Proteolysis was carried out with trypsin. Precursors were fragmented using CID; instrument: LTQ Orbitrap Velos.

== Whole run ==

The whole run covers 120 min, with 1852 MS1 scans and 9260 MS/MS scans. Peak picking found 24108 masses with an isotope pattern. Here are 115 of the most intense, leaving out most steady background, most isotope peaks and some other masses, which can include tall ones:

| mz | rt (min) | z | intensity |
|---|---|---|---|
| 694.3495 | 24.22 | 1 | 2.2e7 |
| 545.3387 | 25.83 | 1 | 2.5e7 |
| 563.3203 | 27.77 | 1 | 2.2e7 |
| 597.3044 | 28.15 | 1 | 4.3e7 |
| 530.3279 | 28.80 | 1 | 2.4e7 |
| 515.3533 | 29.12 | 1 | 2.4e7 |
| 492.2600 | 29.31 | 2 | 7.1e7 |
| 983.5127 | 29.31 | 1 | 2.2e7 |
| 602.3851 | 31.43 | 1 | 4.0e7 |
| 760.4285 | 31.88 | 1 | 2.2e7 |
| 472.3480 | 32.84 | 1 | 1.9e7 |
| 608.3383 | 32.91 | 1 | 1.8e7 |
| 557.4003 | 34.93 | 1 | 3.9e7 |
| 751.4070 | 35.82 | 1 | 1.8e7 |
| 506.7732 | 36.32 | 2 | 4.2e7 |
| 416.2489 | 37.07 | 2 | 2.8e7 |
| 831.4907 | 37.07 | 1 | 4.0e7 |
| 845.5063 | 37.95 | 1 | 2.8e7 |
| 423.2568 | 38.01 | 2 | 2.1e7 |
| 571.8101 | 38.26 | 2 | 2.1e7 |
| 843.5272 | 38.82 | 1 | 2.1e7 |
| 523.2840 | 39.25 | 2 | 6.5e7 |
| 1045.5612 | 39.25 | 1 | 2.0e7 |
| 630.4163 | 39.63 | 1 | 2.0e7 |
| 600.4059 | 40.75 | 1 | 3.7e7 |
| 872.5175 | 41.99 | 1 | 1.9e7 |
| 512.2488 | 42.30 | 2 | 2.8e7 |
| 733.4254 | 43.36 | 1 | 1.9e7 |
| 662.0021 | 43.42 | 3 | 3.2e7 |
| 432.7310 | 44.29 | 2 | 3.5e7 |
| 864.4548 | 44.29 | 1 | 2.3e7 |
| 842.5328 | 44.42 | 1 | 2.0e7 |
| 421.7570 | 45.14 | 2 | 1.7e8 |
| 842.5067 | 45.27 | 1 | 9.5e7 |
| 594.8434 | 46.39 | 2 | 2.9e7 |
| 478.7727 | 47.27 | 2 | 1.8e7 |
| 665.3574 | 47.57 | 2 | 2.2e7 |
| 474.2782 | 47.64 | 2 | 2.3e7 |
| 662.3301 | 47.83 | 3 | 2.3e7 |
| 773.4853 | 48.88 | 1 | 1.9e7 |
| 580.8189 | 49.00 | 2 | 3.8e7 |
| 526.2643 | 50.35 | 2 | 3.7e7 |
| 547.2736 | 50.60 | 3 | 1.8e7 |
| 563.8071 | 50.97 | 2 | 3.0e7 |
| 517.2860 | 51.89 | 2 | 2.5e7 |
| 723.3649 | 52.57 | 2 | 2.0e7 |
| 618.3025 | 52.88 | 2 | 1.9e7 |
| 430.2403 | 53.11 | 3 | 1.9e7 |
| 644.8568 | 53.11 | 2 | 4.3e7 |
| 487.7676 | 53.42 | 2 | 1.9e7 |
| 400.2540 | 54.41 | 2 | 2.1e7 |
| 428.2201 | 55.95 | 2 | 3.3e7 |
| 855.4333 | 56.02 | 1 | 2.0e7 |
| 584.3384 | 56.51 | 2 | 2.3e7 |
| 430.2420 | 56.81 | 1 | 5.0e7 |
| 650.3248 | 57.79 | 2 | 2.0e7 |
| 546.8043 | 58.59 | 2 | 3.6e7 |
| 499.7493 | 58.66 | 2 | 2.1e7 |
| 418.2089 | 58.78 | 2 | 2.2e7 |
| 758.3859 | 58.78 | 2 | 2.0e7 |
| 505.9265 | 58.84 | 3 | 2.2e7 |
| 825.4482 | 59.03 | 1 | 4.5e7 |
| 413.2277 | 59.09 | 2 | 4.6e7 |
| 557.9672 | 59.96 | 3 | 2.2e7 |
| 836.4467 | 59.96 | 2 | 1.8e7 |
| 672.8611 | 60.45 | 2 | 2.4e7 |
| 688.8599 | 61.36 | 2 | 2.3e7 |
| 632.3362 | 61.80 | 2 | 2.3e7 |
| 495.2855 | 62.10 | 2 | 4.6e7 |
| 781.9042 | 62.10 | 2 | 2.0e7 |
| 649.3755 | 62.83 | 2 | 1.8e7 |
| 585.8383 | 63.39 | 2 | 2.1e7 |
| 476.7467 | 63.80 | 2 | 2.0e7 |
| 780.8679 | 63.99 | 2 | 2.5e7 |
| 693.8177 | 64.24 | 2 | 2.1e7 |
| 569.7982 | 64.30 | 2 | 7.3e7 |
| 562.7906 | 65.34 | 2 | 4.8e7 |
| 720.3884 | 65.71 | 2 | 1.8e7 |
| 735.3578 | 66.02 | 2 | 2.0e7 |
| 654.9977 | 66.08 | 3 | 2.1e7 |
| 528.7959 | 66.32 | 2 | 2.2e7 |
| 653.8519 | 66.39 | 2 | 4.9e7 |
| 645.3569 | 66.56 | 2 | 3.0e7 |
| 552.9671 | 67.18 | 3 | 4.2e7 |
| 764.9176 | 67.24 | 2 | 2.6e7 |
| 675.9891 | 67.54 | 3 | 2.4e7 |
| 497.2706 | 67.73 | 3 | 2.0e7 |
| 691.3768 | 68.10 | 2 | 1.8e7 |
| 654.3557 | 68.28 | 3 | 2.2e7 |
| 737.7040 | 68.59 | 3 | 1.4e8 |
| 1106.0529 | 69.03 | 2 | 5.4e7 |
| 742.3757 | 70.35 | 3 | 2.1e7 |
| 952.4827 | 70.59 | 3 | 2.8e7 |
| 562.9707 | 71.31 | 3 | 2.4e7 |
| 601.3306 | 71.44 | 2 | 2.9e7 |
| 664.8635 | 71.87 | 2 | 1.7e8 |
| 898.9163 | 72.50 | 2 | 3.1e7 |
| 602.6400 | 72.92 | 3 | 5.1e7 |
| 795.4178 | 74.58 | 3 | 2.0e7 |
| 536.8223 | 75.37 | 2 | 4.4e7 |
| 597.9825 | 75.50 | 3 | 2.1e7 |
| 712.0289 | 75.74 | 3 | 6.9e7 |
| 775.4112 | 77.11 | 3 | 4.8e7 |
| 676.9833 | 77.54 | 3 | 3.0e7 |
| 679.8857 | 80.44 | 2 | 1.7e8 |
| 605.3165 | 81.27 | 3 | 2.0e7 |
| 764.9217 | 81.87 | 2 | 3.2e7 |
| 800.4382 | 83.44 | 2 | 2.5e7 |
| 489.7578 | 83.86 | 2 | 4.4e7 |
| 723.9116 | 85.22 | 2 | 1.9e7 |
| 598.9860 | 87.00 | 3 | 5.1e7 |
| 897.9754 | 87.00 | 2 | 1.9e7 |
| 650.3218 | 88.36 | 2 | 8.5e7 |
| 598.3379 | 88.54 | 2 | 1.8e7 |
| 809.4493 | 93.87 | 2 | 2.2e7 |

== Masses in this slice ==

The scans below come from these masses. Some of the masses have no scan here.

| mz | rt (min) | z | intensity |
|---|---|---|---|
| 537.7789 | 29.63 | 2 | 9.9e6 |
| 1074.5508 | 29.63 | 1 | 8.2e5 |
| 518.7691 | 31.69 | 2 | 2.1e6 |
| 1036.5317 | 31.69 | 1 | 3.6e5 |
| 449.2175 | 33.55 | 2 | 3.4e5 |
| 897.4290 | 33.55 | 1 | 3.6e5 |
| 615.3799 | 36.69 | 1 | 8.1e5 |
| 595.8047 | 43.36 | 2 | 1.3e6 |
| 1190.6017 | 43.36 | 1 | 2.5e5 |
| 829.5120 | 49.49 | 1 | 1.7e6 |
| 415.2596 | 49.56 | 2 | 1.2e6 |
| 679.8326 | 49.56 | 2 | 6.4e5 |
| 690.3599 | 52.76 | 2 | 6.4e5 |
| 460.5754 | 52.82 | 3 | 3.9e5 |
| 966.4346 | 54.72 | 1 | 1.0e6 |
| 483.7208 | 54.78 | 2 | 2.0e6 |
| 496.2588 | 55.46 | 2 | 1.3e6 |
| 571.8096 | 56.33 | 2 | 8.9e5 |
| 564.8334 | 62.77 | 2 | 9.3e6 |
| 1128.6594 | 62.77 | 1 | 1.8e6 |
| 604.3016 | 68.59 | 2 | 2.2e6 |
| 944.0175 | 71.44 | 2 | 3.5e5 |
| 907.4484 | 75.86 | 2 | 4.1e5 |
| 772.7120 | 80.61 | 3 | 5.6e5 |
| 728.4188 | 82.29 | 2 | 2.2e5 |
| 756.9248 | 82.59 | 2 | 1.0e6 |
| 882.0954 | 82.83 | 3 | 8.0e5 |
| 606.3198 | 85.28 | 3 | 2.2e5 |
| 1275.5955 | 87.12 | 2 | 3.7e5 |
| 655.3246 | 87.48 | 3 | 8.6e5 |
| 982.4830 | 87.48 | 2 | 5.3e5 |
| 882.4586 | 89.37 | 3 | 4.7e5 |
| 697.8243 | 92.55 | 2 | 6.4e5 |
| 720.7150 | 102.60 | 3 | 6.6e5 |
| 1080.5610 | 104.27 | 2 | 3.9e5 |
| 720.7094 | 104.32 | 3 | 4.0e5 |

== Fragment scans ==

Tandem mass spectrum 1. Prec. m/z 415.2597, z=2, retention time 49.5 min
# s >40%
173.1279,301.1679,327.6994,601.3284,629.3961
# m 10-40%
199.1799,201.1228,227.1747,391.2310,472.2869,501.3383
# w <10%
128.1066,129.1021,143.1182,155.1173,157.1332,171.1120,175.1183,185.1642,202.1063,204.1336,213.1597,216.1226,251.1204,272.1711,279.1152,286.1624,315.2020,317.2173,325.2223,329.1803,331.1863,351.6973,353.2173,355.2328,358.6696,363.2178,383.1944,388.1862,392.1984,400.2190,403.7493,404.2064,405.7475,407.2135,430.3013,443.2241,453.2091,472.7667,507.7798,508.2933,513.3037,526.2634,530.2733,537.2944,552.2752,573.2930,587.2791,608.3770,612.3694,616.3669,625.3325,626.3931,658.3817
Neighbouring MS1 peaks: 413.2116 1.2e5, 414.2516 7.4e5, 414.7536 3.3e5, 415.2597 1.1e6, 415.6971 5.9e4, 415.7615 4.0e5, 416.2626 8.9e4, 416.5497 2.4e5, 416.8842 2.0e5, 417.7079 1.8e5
Fragment ions:
- y2, 204.1336
- y3, 317.2173
- y4, 430.3013
- y5, 501.3383
- y6, 629.3961
- y6^2+, 315.2020
- b2, 201.1228
- b3, 329.1803
- b4, 400.2190
- b5, 513.3037
- y1-H2O, 129.1021
- y6-NH3, 612.3694
- b4-NH3, 383.1944
- b6-H2O, 608.3770
- a2, 173.1279
- internal ALLG, 355.2328
Putative peptide: TVQALLGK (99%)

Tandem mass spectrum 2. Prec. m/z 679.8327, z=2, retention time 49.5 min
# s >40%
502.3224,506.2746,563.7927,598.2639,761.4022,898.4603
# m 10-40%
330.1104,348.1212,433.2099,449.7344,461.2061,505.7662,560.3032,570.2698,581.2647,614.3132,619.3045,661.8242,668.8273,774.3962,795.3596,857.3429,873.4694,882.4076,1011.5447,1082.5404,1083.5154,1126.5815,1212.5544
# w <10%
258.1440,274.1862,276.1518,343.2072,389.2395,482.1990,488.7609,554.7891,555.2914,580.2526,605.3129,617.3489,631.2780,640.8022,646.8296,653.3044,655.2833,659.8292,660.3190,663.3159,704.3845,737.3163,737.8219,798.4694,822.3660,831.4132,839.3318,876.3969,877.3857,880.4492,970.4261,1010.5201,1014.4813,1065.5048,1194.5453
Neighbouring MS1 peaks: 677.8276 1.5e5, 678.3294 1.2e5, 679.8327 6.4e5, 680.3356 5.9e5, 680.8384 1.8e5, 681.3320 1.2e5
Fragment ions:
- y2, 276.1518
- y3, 389.2395
- y4, 502.3224
- y5, 617.3489
- y6, 704.3845
- y7, 761.4022
- y8, 898.4603
- y8^2+, 449.7344
- y9, 1011.5447
- y9^2+, 506.2746
- y10, 1126.5815
- y10^2+, 563.7927
- y11^2+, 614.3132
- b3, 348.1212
- b4, 461.2061
- b5, 598.2639
- b6, 655.2833
- b8, 857.3429
- b9, 970.4261
- b10, 1083.5154
- b11, 1212.5544
- y2-H2O, 258.1440
- y8-H2O, 880.4492
- y10-H2O^2+, 554.7891
- y11-H2O^2+, 605.3129
- b3-H2O, 330.1104
- b5-H2O, 580.2526
- b8-H2O, 839.3318
- b10-H2O, 1065.5048
- b11-H2O, 1194.5453
- a4, 433.2099
- a5, 570.2698
- y10-H2O^2+ isotope, 555.2914
Putative peptide: MTDIHGSDILEK (99%)

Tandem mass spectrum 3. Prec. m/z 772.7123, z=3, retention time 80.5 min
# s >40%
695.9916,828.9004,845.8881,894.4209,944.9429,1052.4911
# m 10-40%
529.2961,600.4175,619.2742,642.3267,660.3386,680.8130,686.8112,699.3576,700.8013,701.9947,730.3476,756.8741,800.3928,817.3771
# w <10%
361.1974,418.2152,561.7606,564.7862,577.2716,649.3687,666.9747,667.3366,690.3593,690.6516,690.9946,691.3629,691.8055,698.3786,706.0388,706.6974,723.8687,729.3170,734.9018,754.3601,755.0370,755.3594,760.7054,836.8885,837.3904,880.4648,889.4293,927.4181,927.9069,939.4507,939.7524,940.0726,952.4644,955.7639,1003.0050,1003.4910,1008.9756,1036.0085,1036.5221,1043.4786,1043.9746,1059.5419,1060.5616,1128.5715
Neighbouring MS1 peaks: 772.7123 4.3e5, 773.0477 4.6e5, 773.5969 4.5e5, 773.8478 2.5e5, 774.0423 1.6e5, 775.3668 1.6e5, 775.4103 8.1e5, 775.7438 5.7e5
Fragment ions:
- y13^2+, 699.3576
- y14^2+, 756.8741
- y15^2+, 800.3928
- y16^2+, 828.9004
- y17^2+, 894.4209
- y18^2+, 944.9429
- y19^2+, 1008.9756
- y20^2+, 1052.4911
- y20^3+, 701.9947
- b5, 529.2961
- b6, 660.3386
- y13-H2O^2+, 690.3593
- y20-H2O^2+, 1043.4786
- y20-NH3^2+, 1043.9746
- b6-H2O, 642.3267
Putative peptide: VISQTMGSDPSAIAFDAIEHAR (90%)

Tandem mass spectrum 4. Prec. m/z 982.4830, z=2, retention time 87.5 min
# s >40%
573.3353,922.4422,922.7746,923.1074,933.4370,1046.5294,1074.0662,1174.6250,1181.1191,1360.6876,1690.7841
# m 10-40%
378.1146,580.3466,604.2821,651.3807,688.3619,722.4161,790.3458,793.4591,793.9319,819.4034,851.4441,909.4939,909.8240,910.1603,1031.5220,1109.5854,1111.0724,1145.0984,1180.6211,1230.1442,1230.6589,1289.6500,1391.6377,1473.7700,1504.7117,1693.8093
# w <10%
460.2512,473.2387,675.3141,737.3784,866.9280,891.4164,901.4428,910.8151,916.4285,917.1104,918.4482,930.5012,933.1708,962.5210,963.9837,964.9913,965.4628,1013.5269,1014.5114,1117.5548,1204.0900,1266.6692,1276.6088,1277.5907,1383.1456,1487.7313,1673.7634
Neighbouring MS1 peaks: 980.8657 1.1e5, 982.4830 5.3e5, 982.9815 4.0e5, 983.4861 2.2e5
Fragment ions:
- y4, 460.2512
- y5, 573.3353
- y6, 688.3619
- y7, 819.4034
- y8, 933.4370
- y9, 1046.5294
- y10, 1174.6250
- y11, 1289.6500
- y12, 1360.6876
- y13, 1473.7700
- y14^2+, 793.9319
- y15^2+, 851.4441
- b3, 378.1146
- b5, 604.2821
- b6, 675.3141
- b7, 790.3458
- b8, 918.4482
- b9, 1031.5220
- b11, 1276.6088
- b12, 1391.6377
- b13, 1504.7117
- b15, 1690.7841
- b15-NH3, 1673.7634
- internal MDLL, 473.2387
Putative peptide: MMDLLADKLNMDIADVR (99%)

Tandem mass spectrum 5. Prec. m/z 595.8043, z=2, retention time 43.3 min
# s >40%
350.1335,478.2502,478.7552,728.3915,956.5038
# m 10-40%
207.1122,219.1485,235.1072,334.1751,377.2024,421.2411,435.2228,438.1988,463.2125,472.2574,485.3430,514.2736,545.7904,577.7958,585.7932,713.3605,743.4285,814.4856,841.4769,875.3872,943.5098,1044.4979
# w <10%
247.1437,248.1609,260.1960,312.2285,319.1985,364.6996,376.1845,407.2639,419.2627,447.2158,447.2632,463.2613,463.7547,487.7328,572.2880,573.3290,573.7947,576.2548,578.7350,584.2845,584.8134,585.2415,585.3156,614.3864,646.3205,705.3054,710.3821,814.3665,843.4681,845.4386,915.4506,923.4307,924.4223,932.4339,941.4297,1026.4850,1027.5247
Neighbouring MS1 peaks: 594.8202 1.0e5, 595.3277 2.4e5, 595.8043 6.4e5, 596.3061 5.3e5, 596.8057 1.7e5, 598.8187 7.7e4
Fragment ions:
- y3, 377.2024
- y4, 478.2502
- y6, 728.3915
- y6^2+, 364.6996
- y7, 841.4769
- y7^2+, 421.2411
- y8, 956.5038
- y8^2+, 478.7552
- y9^2+, 514.2736
- b2, 235.1072
- b3, 350.1335
- b6, 713.3605
- b8, 915.4506
- b9, 1044.4979
- y5-H2O, 573.3290
- y6-H2O, 710.3821
- b9-H2O, 1026.4850
- a2, 207.1122
Putative peptide: YADIHITTEK (99%)

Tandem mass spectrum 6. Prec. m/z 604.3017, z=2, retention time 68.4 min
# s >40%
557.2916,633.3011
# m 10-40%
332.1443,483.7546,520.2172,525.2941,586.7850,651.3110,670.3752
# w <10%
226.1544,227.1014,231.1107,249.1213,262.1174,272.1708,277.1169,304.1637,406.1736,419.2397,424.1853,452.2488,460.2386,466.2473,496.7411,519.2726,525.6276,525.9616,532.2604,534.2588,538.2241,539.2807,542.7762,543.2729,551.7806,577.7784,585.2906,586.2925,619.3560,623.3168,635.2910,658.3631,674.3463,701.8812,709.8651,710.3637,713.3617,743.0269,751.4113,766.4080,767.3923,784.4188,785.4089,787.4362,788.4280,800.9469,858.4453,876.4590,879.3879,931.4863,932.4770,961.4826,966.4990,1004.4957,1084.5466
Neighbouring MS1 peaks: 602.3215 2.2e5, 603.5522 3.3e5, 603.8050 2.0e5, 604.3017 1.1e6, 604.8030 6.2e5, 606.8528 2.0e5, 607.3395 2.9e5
Fragment ions:
- y3, 332.1443
- y4, 460.2386
- y5, 557.2916
- y6, 670.3752
- y7, 784.4188
- y8, 931.4863
- y8^2+, 466.2473
- b2, 277.1169
- b3, 424.1853
- b4, 538.2241
- b5, 651.3110
- b7, 876.4590
- b9^2+, 551.7806
- y5-H2O, 539.2807
- y7-H2O, 766.4080
- y7-NH3, 767.3923
- b3-H2O, 406.1736
- b4-H2O, 520.2172
- b5-H2O, 633.3011
- b7-H2O, 858.4453
- b9-H2O, 1084.5466
- b9-H2O^2+, 542.7762
- b9-NH3^2+, 543.2729
- a2, 249.1213
- a5, 623.3168
- internal PK, 226.1544
- internal PQ(deam), 227.1014
- internal FN, 262.1174
- internal PKPQ(deam), 452.2488
Putative peptide: EFFNLPKPQ(deam)S (95%)

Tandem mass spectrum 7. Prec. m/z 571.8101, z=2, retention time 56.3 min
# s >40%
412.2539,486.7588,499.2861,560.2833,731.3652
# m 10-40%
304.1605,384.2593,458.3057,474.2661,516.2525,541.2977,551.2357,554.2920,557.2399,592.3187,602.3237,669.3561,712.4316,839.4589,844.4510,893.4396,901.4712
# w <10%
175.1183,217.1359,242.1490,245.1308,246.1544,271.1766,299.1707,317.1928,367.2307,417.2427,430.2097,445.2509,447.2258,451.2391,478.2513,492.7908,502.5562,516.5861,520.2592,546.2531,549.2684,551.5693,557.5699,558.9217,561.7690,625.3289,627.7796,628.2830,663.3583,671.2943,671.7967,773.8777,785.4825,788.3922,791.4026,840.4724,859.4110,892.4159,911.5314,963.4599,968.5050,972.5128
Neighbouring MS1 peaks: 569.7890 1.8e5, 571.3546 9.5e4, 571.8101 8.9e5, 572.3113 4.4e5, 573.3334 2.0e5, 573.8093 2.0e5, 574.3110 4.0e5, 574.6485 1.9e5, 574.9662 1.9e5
Fragment ions:
- y1, 175.1183
- y2, 304.1605
- y3, 417.2427
- y4, 474.2661
- y5, 602.3237
- y6, 731.3652
- y7, 844.4510
- y8, 901.4712
- y8^2+, 451.2391
- y9, 972.5128
- y9^2+, 486.7588
- b3, 242.1490
- b4, 299.1707
- b5, 412.2539
- b6, 541.2977
- b7, 669.3561
- b9, 839.4589
- b10, 968.5050
- a4, 271.1766
- a5, 384.2593
Putative peptide: GLAGIEQGIER (99%)

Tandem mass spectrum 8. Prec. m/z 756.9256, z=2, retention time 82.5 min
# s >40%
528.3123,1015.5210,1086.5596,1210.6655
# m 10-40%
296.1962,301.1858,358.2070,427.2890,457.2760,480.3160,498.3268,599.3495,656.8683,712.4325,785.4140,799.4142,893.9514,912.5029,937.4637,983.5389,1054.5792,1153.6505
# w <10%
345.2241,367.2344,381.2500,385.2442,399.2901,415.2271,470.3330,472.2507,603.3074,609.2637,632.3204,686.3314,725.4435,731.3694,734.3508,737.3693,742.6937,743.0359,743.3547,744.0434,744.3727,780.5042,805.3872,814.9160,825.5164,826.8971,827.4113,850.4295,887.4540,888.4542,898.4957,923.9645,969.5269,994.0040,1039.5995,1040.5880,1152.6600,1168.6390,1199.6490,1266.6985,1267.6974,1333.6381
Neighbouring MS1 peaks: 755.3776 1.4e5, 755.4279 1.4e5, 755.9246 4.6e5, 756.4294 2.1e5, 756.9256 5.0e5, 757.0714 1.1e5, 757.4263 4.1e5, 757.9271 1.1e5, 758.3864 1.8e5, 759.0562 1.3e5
Fragment ions:
- y3, 301.1858
- y4, 358.2070
- y5, 457.2760
- y6, 528.3123
- y7, 599.3495
- y8, 712.4325
- y9, 825.5164
- b7, 686.3314
- b8, 799.4142
- b9, 912.5029
- b10, 983.5389
- b11, 1054.5792
- b12, 1153.6505
- b13, 1210.6655
- b14, 1267.6974
Putative peptide: ALDSEAVLLAAVGGPK with an M+2 precursor (99%)

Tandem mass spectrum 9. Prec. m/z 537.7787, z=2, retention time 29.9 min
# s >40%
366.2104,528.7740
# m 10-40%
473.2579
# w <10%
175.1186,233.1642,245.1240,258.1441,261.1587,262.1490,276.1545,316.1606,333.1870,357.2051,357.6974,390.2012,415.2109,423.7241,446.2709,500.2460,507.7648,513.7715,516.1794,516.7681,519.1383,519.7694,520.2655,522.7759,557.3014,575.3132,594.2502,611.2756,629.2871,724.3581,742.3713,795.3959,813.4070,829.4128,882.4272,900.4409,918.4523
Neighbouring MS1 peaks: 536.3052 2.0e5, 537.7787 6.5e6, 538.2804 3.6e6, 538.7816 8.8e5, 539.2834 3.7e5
Fragment ions:
- y1, 175.1186
- y2, 262.1490
- y3, 333.1870
- y4, 446.2709
- y5, 575.3132
- y6^2+, 366.2104
- y7^2+, 423.7241
- y8^2+, 473.2579
- b4, 500.2460
- b5, 629.2871
- b6, 742.3713
- b7, 813.4070
- b8, 900.4409
- y2-NH3, 245.1240
- y3-NH3, 316.1606
- y5-H2O, 557.3014
- y6-H2O^2+, 357.2051
- y6-NH3^2+, 357.6974
- y7-NH3, 829.4128
- y7-NH3^2+, 415.2109
- b5-H2O, 611.2756
- b6-H2O, 724.3581
- b7-H2O, 795.3959
- b8-H2O, 882.4272
- precursor-H2O^2+, 528.7740
Putative peptide: EVDREIASR (99%)

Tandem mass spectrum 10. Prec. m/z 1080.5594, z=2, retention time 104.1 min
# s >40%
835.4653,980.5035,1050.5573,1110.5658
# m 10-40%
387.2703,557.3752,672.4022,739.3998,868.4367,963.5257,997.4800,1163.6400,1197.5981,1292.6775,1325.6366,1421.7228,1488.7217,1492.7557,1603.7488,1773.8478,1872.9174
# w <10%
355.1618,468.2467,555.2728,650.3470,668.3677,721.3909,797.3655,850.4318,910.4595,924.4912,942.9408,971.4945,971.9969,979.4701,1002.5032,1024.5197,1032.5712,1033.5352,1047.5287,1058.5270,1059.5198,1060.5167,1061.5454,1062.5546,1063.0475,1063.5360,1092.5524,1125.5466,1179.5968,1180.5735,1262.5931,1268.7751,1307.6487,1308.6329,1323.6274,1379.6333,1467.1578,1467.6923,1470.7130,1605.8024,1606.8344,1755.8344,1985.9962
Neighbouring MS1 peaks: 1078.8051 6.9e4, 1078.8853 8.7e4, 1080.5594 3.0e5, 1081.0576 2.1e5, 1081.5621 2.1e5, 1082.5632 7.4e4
Fragment ions:
- y3, 387.2703
- y5, 557.3752
- y6, 672.4022
- y7, 835.4653
- y8, 963.5257
- y9, 1050.5573
- y10, 1163.6400
- y11, 1292.6775
- y12, 1421.7228
- y13, 1492.7557
- y17^2+, 980.5035
- b5, 555.2728
- b6, 668.3677
- b7, 739.3998
- b8, 868.4367
- b9, 997.4800
- b10, 1110.5658
- b11, 1197.5981
- b13, 1488.7217
- b14, 1603.7488
- b16, 1773.8478
- b17, 1872.9174
- b18, 1985.9962
- y9-NH3, 1033.5352
- y17-H2O^2+, 971.4945
- y17-NH3^2+, 971.9969
- b6-H2O, 650.3470
- b7-H2O, 721.3909
- b8-H2O, 850.4318
- b9-H2O, 979.4701
- b10-H2O, 1092.5524
- b11-H2O, 1179.5968
- b11-NH3, 1180.5735
- b12-H2O, 1307.6487
- b12-NH3, 1308.6329
- b13-H2O, 1470.7130
- b16-H2O, 1755.8344
- internal PQE, 355.1618
- internal PQEL, 468.2467
Putative peptide: LSPQELAQ(deam)EISQYDGLVIR (99%)

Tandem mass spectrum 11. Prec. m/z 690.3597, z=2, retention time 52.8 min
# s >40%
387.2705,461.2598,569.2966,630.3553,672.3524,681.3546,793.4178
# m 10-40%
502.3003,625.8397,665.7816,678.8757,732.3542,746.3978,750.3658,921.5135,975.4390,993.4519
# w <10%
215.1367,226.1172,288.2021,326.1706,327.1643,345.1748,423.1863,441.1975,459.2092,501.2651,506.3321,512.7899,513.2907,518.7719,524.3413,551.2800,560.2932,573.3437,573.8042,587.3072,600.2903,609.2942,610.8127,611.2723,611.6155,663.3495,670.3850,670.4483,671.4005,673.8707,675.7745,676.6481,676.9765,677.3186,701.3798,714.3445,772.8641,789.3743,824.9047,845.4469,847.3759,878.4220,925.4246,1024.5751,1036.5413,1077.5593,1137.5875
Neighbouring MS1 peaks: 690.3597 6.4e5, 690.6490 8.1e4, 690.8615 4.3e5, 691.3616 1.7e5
Fragment ions:
- y2, 288.2021
- y3, 387.2705
- y4, 502.3003
- y6, 630.3553
- y7, 793.4178
- y8, 921.5135
- y8^2+, 461.2598
- y9, 1036.5413
- y9^2+, 518.7719
- y10, 1137.5875
- y10^2+, 569.2966
- y11^2+, 625.8397
- b4, 459.2092
- b5, 587.3072
- b6, 750.3658
- b8, 878.4220
- b9, 993.4519
- y10-H2O^2+, 560.2932
- b3-H2O, 326.1706
- b4-H2O, 441.1975
- b6-H2O, 732.3542
- b7-H2O, 789.3743
- b9-H2O, 975.4390
- a2, 215.1367
- precursor-H2O^2+, 681.3546
- internal TDK-H2O, 327.1643
- internal TDK, 345.1748
Putative peptide: EITDKYGADVLR (99%)

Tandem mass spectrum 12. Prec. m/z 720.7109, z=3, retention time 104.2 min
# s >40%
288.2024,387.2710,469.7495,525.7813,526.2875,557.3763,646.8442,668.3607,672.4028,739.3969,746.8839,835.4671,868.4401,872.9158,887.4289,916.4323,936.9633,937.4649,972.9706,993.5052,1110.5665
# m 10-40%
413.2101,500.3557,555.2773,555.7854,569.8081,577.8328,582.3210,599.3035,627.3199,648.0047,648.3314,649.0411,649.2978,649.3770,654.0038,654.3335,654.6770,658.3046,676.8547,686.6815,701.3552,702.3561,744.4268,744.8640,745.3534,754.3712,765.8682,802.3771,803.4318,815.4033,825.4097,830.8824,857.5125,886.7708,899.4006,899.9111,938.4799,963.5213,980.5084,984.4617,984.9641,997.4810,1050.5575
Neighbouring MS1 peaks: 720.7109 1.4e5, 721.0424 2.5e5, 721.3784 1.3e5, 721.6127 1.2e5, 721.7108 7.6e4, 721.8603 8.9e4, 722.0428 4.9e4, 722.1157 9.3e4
The same neutral mass as scan 10, in a different charge state and at about the same time. Recurring here: scan 10's b10, y3, y5, y6, y7, y8, y9 and y17^2+.
Fragment ions:
- y2, 288.2024
- y3, 387.2710
- y4, 500.3557
- y5, 557.3763
- y6, 672.4028
- y7, 835.4671
- y8, 963.5213
- y9, 1050.5575
- y9^2+, 525.7813
- y10^2+, 582.3210
- y11^2+, 646.8442
- y13^2+, 746.8839
- y14^2+, 803.4318
- y17^2+, 980.5084
- y17^3+, 654.0038
- b5, 555.2773
- b6, 668.3607
- b7, 739.3969
- b8, 868.4401
- b9, 997.4810
- b10, 1110.5665
- y12-H2O^2+, 702.3561
- y17^3+ isotope, 654.3335
Putative peptide: LSPQELAQ(deam)EISQYDGLVIR (99%)

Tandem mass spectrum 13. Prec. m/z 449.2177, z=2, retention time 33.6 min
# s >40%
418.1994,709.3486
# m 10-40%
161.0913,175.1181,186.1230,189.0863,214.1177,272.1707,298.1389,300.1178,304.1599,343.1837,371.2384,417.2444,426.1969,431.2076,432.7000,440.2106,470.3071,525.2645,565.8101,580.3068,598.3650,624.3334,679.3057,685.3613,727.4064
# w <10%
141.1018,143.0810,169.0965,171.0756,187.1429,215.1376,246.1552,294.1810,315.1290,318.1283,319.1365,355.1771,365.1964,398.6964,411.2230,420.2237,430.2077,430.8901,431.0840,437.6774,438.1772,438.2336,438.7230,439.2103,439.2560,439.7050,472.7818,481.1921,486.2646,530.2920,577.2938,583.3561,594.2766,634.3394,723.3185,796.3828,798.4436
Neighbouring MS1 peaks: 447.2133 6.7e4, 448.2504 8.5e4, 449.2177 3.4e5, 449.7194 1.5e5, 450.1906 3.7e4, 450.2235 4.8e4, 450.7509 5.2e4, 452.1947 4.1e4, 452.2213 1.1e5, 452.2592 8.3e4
Fragment ions:
- y1, 175.1181
- y2, 304.1599
- y3, 417.2444
- y4, 580.3068
- y5, 709.3486
- y5^2+, 355.1771
- y6, 796.3828
- y6^2+, 398.6964
- b2, 189.0863
- b3, 318.1283
- b4, 481.1921
- b5, 594.2766
- b6, 723.3185
- b2-H2O, 171.0756
- b3-H2O, 300.1178
- a2, 161.0913
- precursor-H2O^2+, 440.2106
Putative peptide: TSEYIER (99%)

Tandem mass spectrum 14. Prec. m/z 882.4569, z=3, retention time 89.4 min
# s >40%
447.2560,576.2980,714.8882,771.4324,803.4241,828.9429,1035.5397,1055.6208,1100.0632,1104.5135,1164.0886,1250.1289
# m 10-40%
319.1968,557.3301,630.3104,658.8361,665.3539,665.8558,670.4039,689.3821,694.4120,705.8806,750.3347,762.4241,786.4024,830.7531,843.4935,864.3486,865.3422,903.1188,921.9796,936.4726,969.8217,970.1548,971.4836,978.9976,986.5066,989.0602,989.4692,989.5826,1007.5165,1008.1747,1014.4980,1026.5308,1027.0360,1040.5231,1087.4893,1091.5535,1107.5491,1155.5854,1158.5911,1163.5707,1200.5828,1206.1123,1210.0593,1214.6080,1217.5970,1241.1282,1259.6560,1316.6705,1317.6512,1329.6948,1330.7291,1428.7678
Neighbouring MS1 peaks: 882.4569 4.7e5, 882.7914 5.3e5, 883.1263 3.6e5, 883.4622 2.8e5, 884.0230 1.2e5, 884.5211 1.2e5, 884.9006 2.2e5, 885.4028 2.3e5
Fragment ions:
- y3, 319.1968
- y4, 447.2560
- y5, 576.2980
- y6, 689.3821
- y7, 803.4241
- y10, 1104.5135
- y11, 1217.5970
- y12, 1316.6705
- y12^2+, 658.8361
- b5, 557.3301
- b10, 986.5066
- b13, 1329.6948
- b13^2+, 665.3539
- b14, 1428.7678
- b14^2+, 714.8882
- b15^2+, 771.4324
- b16^2+, 828.9429
- b18^2+, 921.9796
- b19^2+, 978.9976
- b20^2+, 1035.5397
- b21^2+, 1100.0632
- b22^2+, 1164.0886
- b23^2+, 1214.6080
- b24^2+, 1250.1289
- y7-NH3, 786.4024
- y9-H2O, 971.4836
- y10-NH3, 1087.4893
- y11-NH3, 1200.5828
- b14-H2O^2+, 705.8806
- b15-H2O^2+, 762.4241
- b20-H2O^2+, 1026.5308
- b21-NH3^2+, 1091.5535
- b22-NH3^2+, 1155.5854
- b24-H2O^2+, 1241.1282
- b13^2+ isotope, 665.8558
- b20-H2O^2+ isotope, 1027.0360
Putative peptide: KSVLELGGSDPFVVLDDANLEQTAK (99%)

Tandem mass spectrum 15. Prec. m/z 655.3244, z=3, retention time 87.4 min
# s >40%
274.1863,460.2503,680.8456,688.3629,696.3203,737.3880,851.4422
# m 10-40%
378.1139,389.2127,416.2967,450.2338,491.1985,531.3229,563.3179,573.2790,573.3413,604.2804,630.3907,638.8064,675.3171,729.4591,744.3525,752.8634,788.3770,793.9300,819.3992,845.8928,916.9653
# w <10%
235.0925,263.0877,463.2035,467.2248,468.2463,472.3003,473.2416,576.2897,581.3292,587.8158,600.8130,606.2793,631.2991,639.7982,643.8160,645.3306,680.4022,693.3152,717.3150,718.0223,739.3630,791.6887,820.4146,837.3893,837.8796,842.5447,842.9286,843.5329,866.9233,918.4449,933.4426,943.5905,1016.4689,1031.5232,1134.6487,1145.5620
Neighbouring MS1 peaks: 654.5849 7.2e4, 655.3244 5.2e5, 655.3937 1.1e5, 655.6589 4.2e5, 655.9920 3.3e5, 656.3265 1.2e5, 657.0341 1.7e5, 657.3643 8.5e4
The same neutral mass as scan 4, in a different charge state and at about the same time. Shared peaks include that scan's b8, b9, y4, y6, y7, y8, y14^2+ and y15^2+.
Fragment ions:
- y2, 274.1863
- y3, 389.2127
- y4, 460.2503
- y6, 688.3629
- y7, 819.3992
- y8, 933.4426
- y8^2+, 467.2248
- y10^2+, 587.8158
- y11^2+, 645.3306
- y12^2+, 680.8456
- y13^2+, 737.3880
- y14^2+, 793.9300
- y15^2+, 851.4422
- y16^2+, 916.9653
- b2, 263.0877
- b3, 378.1139
- b4, 491.1985
- b5, 604.2804
- b6, 675.3171
- b8, 918.4449
- b9, 1031.5232
- b10, 1145.5620
- b11^2+, 638.8064
- b12^2+, 696.3203
- b13^2+, 752.8634
- b14^2+, 788.3770
- b15^2+, 845.8928
- y15-NH3^2+, 842.9286
- b13-NH3^2+, 744.3525
- a2, 235.0925
- a4, 463.2035
- a5, 576.2897
- internal MDLL, 473.2416
Putative peptide: MMDLLADKLNMDIADVR (99%)

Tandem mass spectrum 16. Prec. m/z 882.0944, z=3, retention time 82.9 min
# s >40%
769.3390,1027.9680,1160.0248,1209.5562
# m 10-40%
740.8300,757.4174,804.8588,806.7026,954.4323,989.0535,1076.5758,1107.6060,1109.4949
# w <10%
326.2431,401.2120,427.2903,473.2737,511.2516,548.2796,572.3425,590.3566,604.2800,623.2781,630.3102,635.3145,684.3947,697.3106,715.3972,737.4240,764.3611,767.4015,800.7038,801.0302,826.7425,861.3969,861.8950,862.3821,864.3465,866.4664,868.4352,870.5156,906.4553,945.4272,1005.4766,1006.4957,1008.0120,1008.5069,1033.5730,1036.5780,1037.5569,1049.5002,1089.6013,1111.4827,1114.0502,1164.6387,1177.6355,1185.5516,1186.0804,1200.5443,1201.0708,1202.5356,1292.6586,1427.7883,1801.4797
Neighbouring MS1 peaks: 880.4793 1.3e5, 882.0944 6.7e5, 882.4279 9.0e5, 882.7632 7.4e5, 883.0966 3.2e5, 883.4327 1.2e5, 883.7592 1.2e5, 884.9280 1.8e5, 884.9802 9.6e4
Fragment ions:
- y3, 401.2120
- y4, 548.2796
- y5, 635.3145
- y6, 764.3611
- y8^2+, 511.2516
- y10^2+, 604.2800
- y12^2+, 697.3106
- y13^2+, 740.8300
- y14^2+, 769.3390
- y15^2+, 804.8588
- y16^2+, 861.3969
- y18^2+, 954.4323
- y19^2+, 1027.9680
- y20^2+, 1109.4949
- y21^2+, 1160.0248
- y22^2+, 1209.5562
- y22^3+, 806.7026
- b3, 326.2431
- b4, 427.2903
- b5, 590.3566
- b6, 737.4240
- b7, 866.4664
- b9, 1036.5780
- b10, 1107.6060
- b11, 1164.6387
- b19^2+, 1005.4766
- y18-H2O^2+, 945.4272
- y22-H2O^2+, 1200.5443
- b5-H2O, 572.3425
- b10-H2O, 1089.6013
- y16^2+ isotope, 861.8950
Putative peptide: LIVTYFEGLAGSGEGEKEESFPER (99%)

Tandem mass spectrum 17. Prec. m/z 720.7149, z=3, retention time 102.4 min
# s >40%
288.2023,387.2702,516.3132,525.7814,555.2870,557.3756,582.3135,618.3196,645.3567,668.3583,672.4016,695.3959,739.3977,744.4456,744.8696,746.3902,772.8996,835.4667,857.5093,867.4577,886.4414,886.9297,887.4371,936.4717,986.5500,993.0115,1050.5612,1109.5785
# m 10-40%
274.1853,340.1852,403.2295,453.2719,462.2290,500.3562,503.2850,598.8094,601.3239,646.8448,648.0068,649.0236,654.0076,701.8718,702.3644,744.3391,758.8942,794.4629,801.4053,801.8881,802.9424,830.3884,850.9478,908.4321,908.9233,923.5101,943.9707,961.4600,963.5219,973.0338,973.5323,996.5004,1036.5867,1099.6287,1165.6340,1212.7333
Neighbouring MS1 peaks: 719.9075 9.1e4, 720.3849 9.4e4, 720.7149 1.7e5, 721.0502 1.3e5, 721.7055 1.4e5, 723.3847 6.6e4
Fragment ions:
- y2, 288.2023
- y3, 387.2702
- y4, 500.3562
- y5, 557.3756
- y6, 672.4016
- y7, 835.4667
- y8, 963.5219
- y9, 1050.5612
- y9^2+, 525.7814
- y10^2+, 582.3135
- y11^2+, 646.8448
- y13^2+, 746.3902
- y14^2+, 802.9424
- b6, 668.3583
- b7, 739.3977
- b8, 867.4577
- b9, 996.5004
- b10, 1109.5785
- y12-H2O^2+, 701.8718
- y12-NH3^2+, 702.3644
Putative peptide: LSPQELAQEISQYDGLVIR with an M+1 precursor (99%)

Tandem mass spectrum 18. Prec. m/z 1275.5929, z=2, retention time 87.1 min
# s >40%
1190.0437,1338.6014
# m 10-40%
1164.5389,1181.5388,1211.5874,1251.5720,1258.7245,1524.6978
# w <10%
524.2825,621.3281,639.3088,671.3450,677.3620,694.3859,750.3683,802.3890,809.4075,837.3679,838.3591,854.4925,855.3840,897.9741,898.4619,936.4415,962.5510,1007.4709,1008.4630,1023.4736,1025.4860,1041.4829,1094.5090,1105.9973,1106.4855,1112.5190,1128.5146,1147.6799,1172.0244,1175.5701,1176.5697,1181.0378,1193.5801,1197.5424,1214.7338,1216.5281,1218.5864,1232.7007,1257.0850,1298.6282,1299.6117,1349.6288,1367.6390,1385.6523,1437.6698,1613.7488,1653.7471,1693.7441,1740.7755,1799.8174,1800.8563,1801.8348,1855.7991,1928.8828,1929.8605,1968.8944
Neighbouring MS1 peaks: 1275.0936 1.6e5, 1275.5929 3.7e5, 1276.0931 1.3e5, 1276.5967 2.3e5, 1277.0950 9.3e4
Fragment ions:
- y5, 621.3281
- y6, 750.3683
- y7, 936.4415
- y9, 1164.5389
- y10, 1251.5720
- y11, 1338.6014
- y12, 1437.6698
- y13, 1524.6978
- y14, 1653.7471
- y15, 1740.7755
- y16, 1855.7991
- y17, 1968.8944
- y19^2+, 1105.9973
- y21^2+, 1190.0437
- b7, 694.3859
- b8, 809.4075
- b10, 1025.4860
- b11, 1112.5190
- b12, 1211.5874
- b13, 1298.6282
- b14, 1385.6523
- b16, 1613.7488
- b17, 1799.8174
- y21-H2O^2+, 1181.0378
- y21-NH3^2+, 1181.5388
- b7-NH3, 677.3620
- b10-H2O, 1007.4709
- b10-NH3, 1008.4630
- b11-H2O, 1094.5090
- b12-H2O, 1193.5801
- b14-H2O, 1367.6390
- internal PAQNL, 524.2825
- internal PAQNLD, 639.3088
Putative peptide: AVPAQNLDSESVSSPMWETLMEK with an M+1 precursor (99%)

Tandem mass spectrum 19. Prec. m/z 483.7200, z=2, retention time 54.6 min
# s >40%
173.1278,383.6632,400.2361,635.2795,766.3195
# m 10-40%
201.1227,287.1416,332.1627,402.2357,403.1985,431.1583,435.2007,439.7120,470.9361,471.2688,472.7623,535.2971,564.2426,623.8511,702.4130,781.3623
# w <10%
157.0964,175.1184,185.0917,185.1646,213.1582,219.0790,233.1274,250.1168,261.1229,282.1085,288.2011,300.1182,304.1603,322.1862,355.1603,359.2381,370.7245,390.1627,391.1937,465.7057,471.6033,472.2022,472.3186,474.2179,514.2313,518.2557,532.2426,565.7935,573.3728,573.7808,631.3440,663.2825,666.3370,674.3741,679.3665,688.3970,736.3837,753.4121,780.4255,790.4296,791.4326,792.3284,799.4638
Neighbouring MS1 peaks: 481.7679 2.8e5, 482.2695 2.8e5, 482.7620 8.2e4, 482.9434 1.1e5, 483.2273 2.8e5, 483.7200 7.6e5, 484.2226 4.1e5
Fragment ions:
- y1, 175.1184
- y2, 304.1603
- y3, 435.2007
- y4, 564.2426
- y5, 635.2795
- y6, 766.3195
- y6^2+, 383.6632
- b2, 201.1227
- b3, 332.1627
- b4, 403.1985
- b5, 532.2426
- b6, 663.2825
- b7, 792.3284
- b5-H2O, 514.2313
- a2, 173.1278
Putative peptide: SLMAEMER (99%)

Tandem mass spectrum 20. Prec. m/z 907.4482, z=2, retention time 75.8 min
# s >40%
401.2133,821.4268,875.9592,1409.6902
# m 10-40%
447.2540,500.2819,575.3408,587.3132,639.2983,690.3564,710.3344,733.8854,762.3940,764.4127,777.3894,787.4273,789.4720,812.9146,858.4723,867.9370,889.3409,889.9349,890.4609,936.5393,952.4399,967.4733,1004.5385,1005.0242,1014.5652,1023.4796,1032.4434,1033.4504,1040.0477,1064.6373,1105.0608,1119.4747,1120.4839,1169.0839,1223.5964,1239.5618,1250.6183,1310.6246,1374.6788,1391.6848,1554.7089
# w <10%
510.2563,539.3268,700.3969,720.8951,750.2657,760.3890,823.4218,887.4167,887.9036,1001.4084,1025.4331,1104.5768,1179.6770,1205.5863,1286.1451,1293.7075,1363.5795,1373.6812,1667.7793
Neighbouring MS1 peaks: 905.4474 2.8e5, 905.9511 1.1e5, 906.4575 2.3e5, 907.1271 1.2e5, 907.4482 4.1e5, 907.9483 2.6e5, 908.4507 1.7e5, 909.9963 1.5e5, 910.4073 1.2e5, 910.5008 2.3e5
Fragment ions:
- y5, 575.3408
- y7, 789.4720
- y8, 936.5393
- y9, 1064.6373
- y10, 1179.6770
- y11, 1293.7075
- y12^2+, 720.8951
- y13^2+, 764.4127
- y14^2+, 821.4268
- b7, 750.2657
- b9, 1025.4331
- b11, 1239.5618
- b14, 1554.7089
- b15, 1667.7793
- y14-NH3^2+, 812.9146
Putative peptide: GDNSFNDKFTLSEVLK (99%)

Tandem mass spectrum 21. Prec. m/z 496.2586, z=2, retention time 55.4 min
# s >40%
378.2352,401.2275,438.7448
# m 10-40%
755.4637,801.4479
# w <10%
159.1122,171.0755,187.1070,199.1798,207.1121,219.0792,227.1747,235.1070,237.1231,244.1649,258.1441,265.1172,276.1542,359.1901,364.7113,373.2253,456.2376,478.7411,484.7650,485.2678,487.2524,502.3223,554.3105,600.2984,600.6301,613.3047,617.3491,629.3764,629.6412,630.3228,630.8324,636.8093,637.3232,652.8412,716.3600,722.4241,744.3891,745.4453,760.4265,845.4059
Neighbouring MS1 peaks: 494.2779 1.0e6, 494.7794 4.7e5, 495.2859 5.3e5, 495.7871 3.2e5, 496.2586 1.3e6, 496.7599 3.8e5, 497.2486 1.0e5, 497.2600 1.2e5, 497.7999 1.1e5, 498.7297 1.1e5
Fragment ions:
- y2, 276.1542
- y4, 502.3223
- y5, 617.3491
- y6, 745.4453
- y6^2+, 373.2253
- y7^2+, 438.7448
- b6, 716.3600
- b7, 845.4059
- y2-H2O, 258.1441
- y6-NH3^2+, 364.7113
- a2, 219.0792
- precursor-H2O^2+, 487.2524
Putative peptide: DMKDLLEK (99%)

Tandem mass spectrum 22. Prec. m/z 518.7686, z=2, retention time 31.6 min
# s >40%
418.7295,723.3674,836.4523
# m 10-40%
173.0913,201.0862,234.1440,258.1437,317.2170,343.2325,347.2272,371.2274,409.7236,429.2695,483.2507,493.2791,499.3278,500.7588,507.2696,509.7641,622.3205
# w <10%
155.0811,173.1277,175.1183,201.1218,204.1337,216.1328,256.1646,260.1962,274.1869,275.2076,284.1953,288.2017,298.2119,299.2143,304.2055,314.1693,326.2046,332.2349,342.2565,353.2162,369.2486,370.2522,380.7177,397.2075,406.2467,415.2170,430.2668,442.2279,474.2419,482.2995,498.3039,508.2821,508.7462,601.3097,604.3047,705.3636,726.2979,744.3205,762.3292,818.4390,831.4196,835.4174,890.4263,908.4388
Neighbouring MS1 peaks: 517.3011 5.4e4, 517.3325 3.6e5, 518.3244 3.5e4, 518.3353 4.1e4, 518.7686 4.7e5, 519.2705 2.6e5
Fragment ions:
- y2, 275.2076
- y3, 406.2467
- y4, 493.2791
- y5, 622.3205
- y6, 723.3674
- y7, 836.4523
- y7^2+, 418.7295
- y8^2+, 483.2507
- b2, 201.0862
- b3, 314.1693
- b4, 415.2170
- b7, 762.3292
- b8, 890.4263
- y5-H2O, 604.3047
- y6-H2O, 705.3636
- y7-H2O, 818.4390
- y7-H2O^2+, 409.7236
- y8-H2O^2+, 474.2419
- b4-H2O, 397.2075
- b7-H2O, 744.3205
- a2, 173.0913
- precursor-H2O^2+, 509.7641
Putative peptide: AELTESMKK (99%)

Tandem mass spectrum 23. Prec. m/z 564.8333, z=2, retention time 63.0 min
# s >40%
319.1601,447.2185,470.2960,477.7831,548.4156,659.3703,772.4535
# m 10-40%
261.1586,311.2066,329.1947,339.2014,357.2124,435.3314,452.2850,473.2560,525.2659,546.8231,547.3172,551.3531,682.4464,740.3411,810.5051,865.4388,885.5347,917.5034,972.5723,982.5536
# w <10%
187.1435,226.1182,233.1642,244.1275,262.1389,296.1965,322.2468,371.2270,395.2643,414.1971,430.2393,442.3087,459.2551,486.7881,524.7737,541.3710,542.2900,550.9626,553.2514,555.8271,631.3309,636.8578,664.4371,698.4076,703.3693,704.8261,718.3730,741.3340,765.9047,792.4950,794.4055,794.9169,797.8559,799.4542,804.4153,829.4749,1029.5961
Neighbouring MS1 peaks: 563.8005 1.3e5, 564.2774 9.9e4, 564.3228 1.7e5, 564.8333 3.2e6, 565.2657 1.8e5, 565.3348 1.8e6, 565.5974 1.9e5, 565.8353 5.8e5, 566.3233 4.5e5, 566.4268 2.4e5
Fragment ions:
- y2, 262.1389
- y3, 319.1601
- y4, 447.2185
- y6, 659.3703
- y7, 772.4535
- y8, 885.5347
- y9, 972.5723
- y9^2+, 486.7881
- y10, 1029.5961
- b3, 244.1275
- b4, 357.2124
- b5, 470.2960
- b7, 682.4464
- b8, 810.5051
- b10, 982.5536
- y5-H2O, 542.2900
- y9-H2O^2+, 477.7831
- b3-H2O, 226.1182
- b4-H2O, 339.2014
- b5-H2O, 452.2850
- b6-H2O, 551.3531
- b7-H2O, 664.4371
- b8-H2O, 792.4950
- precursor-H2O^2+, 555.8271
- internal GSLL, 371.2270
- internal LQGD, 414.1971
Putative peptide: VGSLLVLQGDK (99%)

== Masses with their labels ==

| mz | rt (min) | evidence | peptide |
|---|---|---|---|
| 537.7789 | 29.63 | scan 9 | EVDREIASR |
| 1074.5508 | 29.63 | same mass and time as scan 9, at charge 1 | EVDREIASR |
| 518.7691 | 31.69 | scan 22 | AELTESMKK |
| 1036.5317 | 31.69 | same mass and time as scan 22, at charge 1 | AELTESMKK |
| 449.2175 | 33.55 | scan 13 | TSEYIER |
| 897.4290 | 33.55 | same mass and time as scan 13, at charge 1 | TSEYIER |
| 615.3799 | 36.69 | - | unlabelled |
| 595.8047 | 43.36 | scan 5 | YADIHITTEK |
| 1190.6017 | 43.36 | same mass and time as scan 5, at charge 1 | YADIHITTEK |
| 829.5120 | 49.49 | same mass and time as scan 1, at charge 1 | TVQALLGK |
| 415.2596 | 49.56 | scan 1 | TVQALLGK |
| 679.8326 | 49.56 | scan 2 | MTDIHGSDILEK |
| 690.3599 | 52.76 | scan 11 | EITDKYGADVLR |
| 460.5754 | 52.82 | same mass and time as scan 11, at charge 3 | EITDKYGADVLR |
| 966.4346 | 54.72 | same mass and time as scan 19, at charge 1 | SLMAEMER |
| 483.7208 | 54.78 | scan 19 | SLMAEMER |
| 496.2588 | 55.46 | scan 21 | DMKDLLEK |
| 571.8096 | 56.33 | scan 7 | GLAGIEQGIER |
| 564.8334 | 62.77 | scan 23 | VGSLLVLQGDK |
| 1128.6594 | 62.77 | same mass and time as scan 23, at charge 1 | VGSLLVLQGDK |
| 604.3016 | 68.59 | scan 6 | EFFNLPKPQ(deam)S |
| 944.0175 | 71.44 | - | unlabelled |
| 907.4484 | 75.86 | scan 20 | GDNSFNDKFTLSEVLK |
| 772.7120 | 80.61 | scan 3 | VISQTMGSDPSAIAFDAIEHAR |
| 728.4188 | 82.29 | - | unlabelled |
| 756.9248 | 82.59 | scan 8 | ALDSEAVLLAAVGGPK with an M+2 precursor |
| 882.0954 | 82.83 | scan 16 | LIVTYFEGLAGSGEGEKEESFPER |
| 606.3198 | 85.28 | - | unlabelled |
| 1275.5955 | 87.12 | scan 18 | AVPAQNLDSESVSSPMWETLMEK with an M+1 precursor |
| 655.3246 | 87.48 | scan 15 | MMDLLADKLNMDIADVR |
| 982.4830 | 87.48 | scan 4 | MMDLLADKLNMDIADVR |
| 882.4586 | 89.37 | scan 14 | KSVLELGGSDPFVVLDDANLEQTAK |
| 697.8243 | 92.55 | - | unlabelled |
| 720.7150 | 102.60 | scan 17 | LSPQELAQEISQYDGLVIR with an M+1 precursor |
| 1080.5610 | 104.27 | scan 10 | LSPQELAQ(deam)EISQYDGLVIR |
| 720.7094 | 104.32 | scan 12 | LSPQELAQ(deam)EISQYDGLVIR |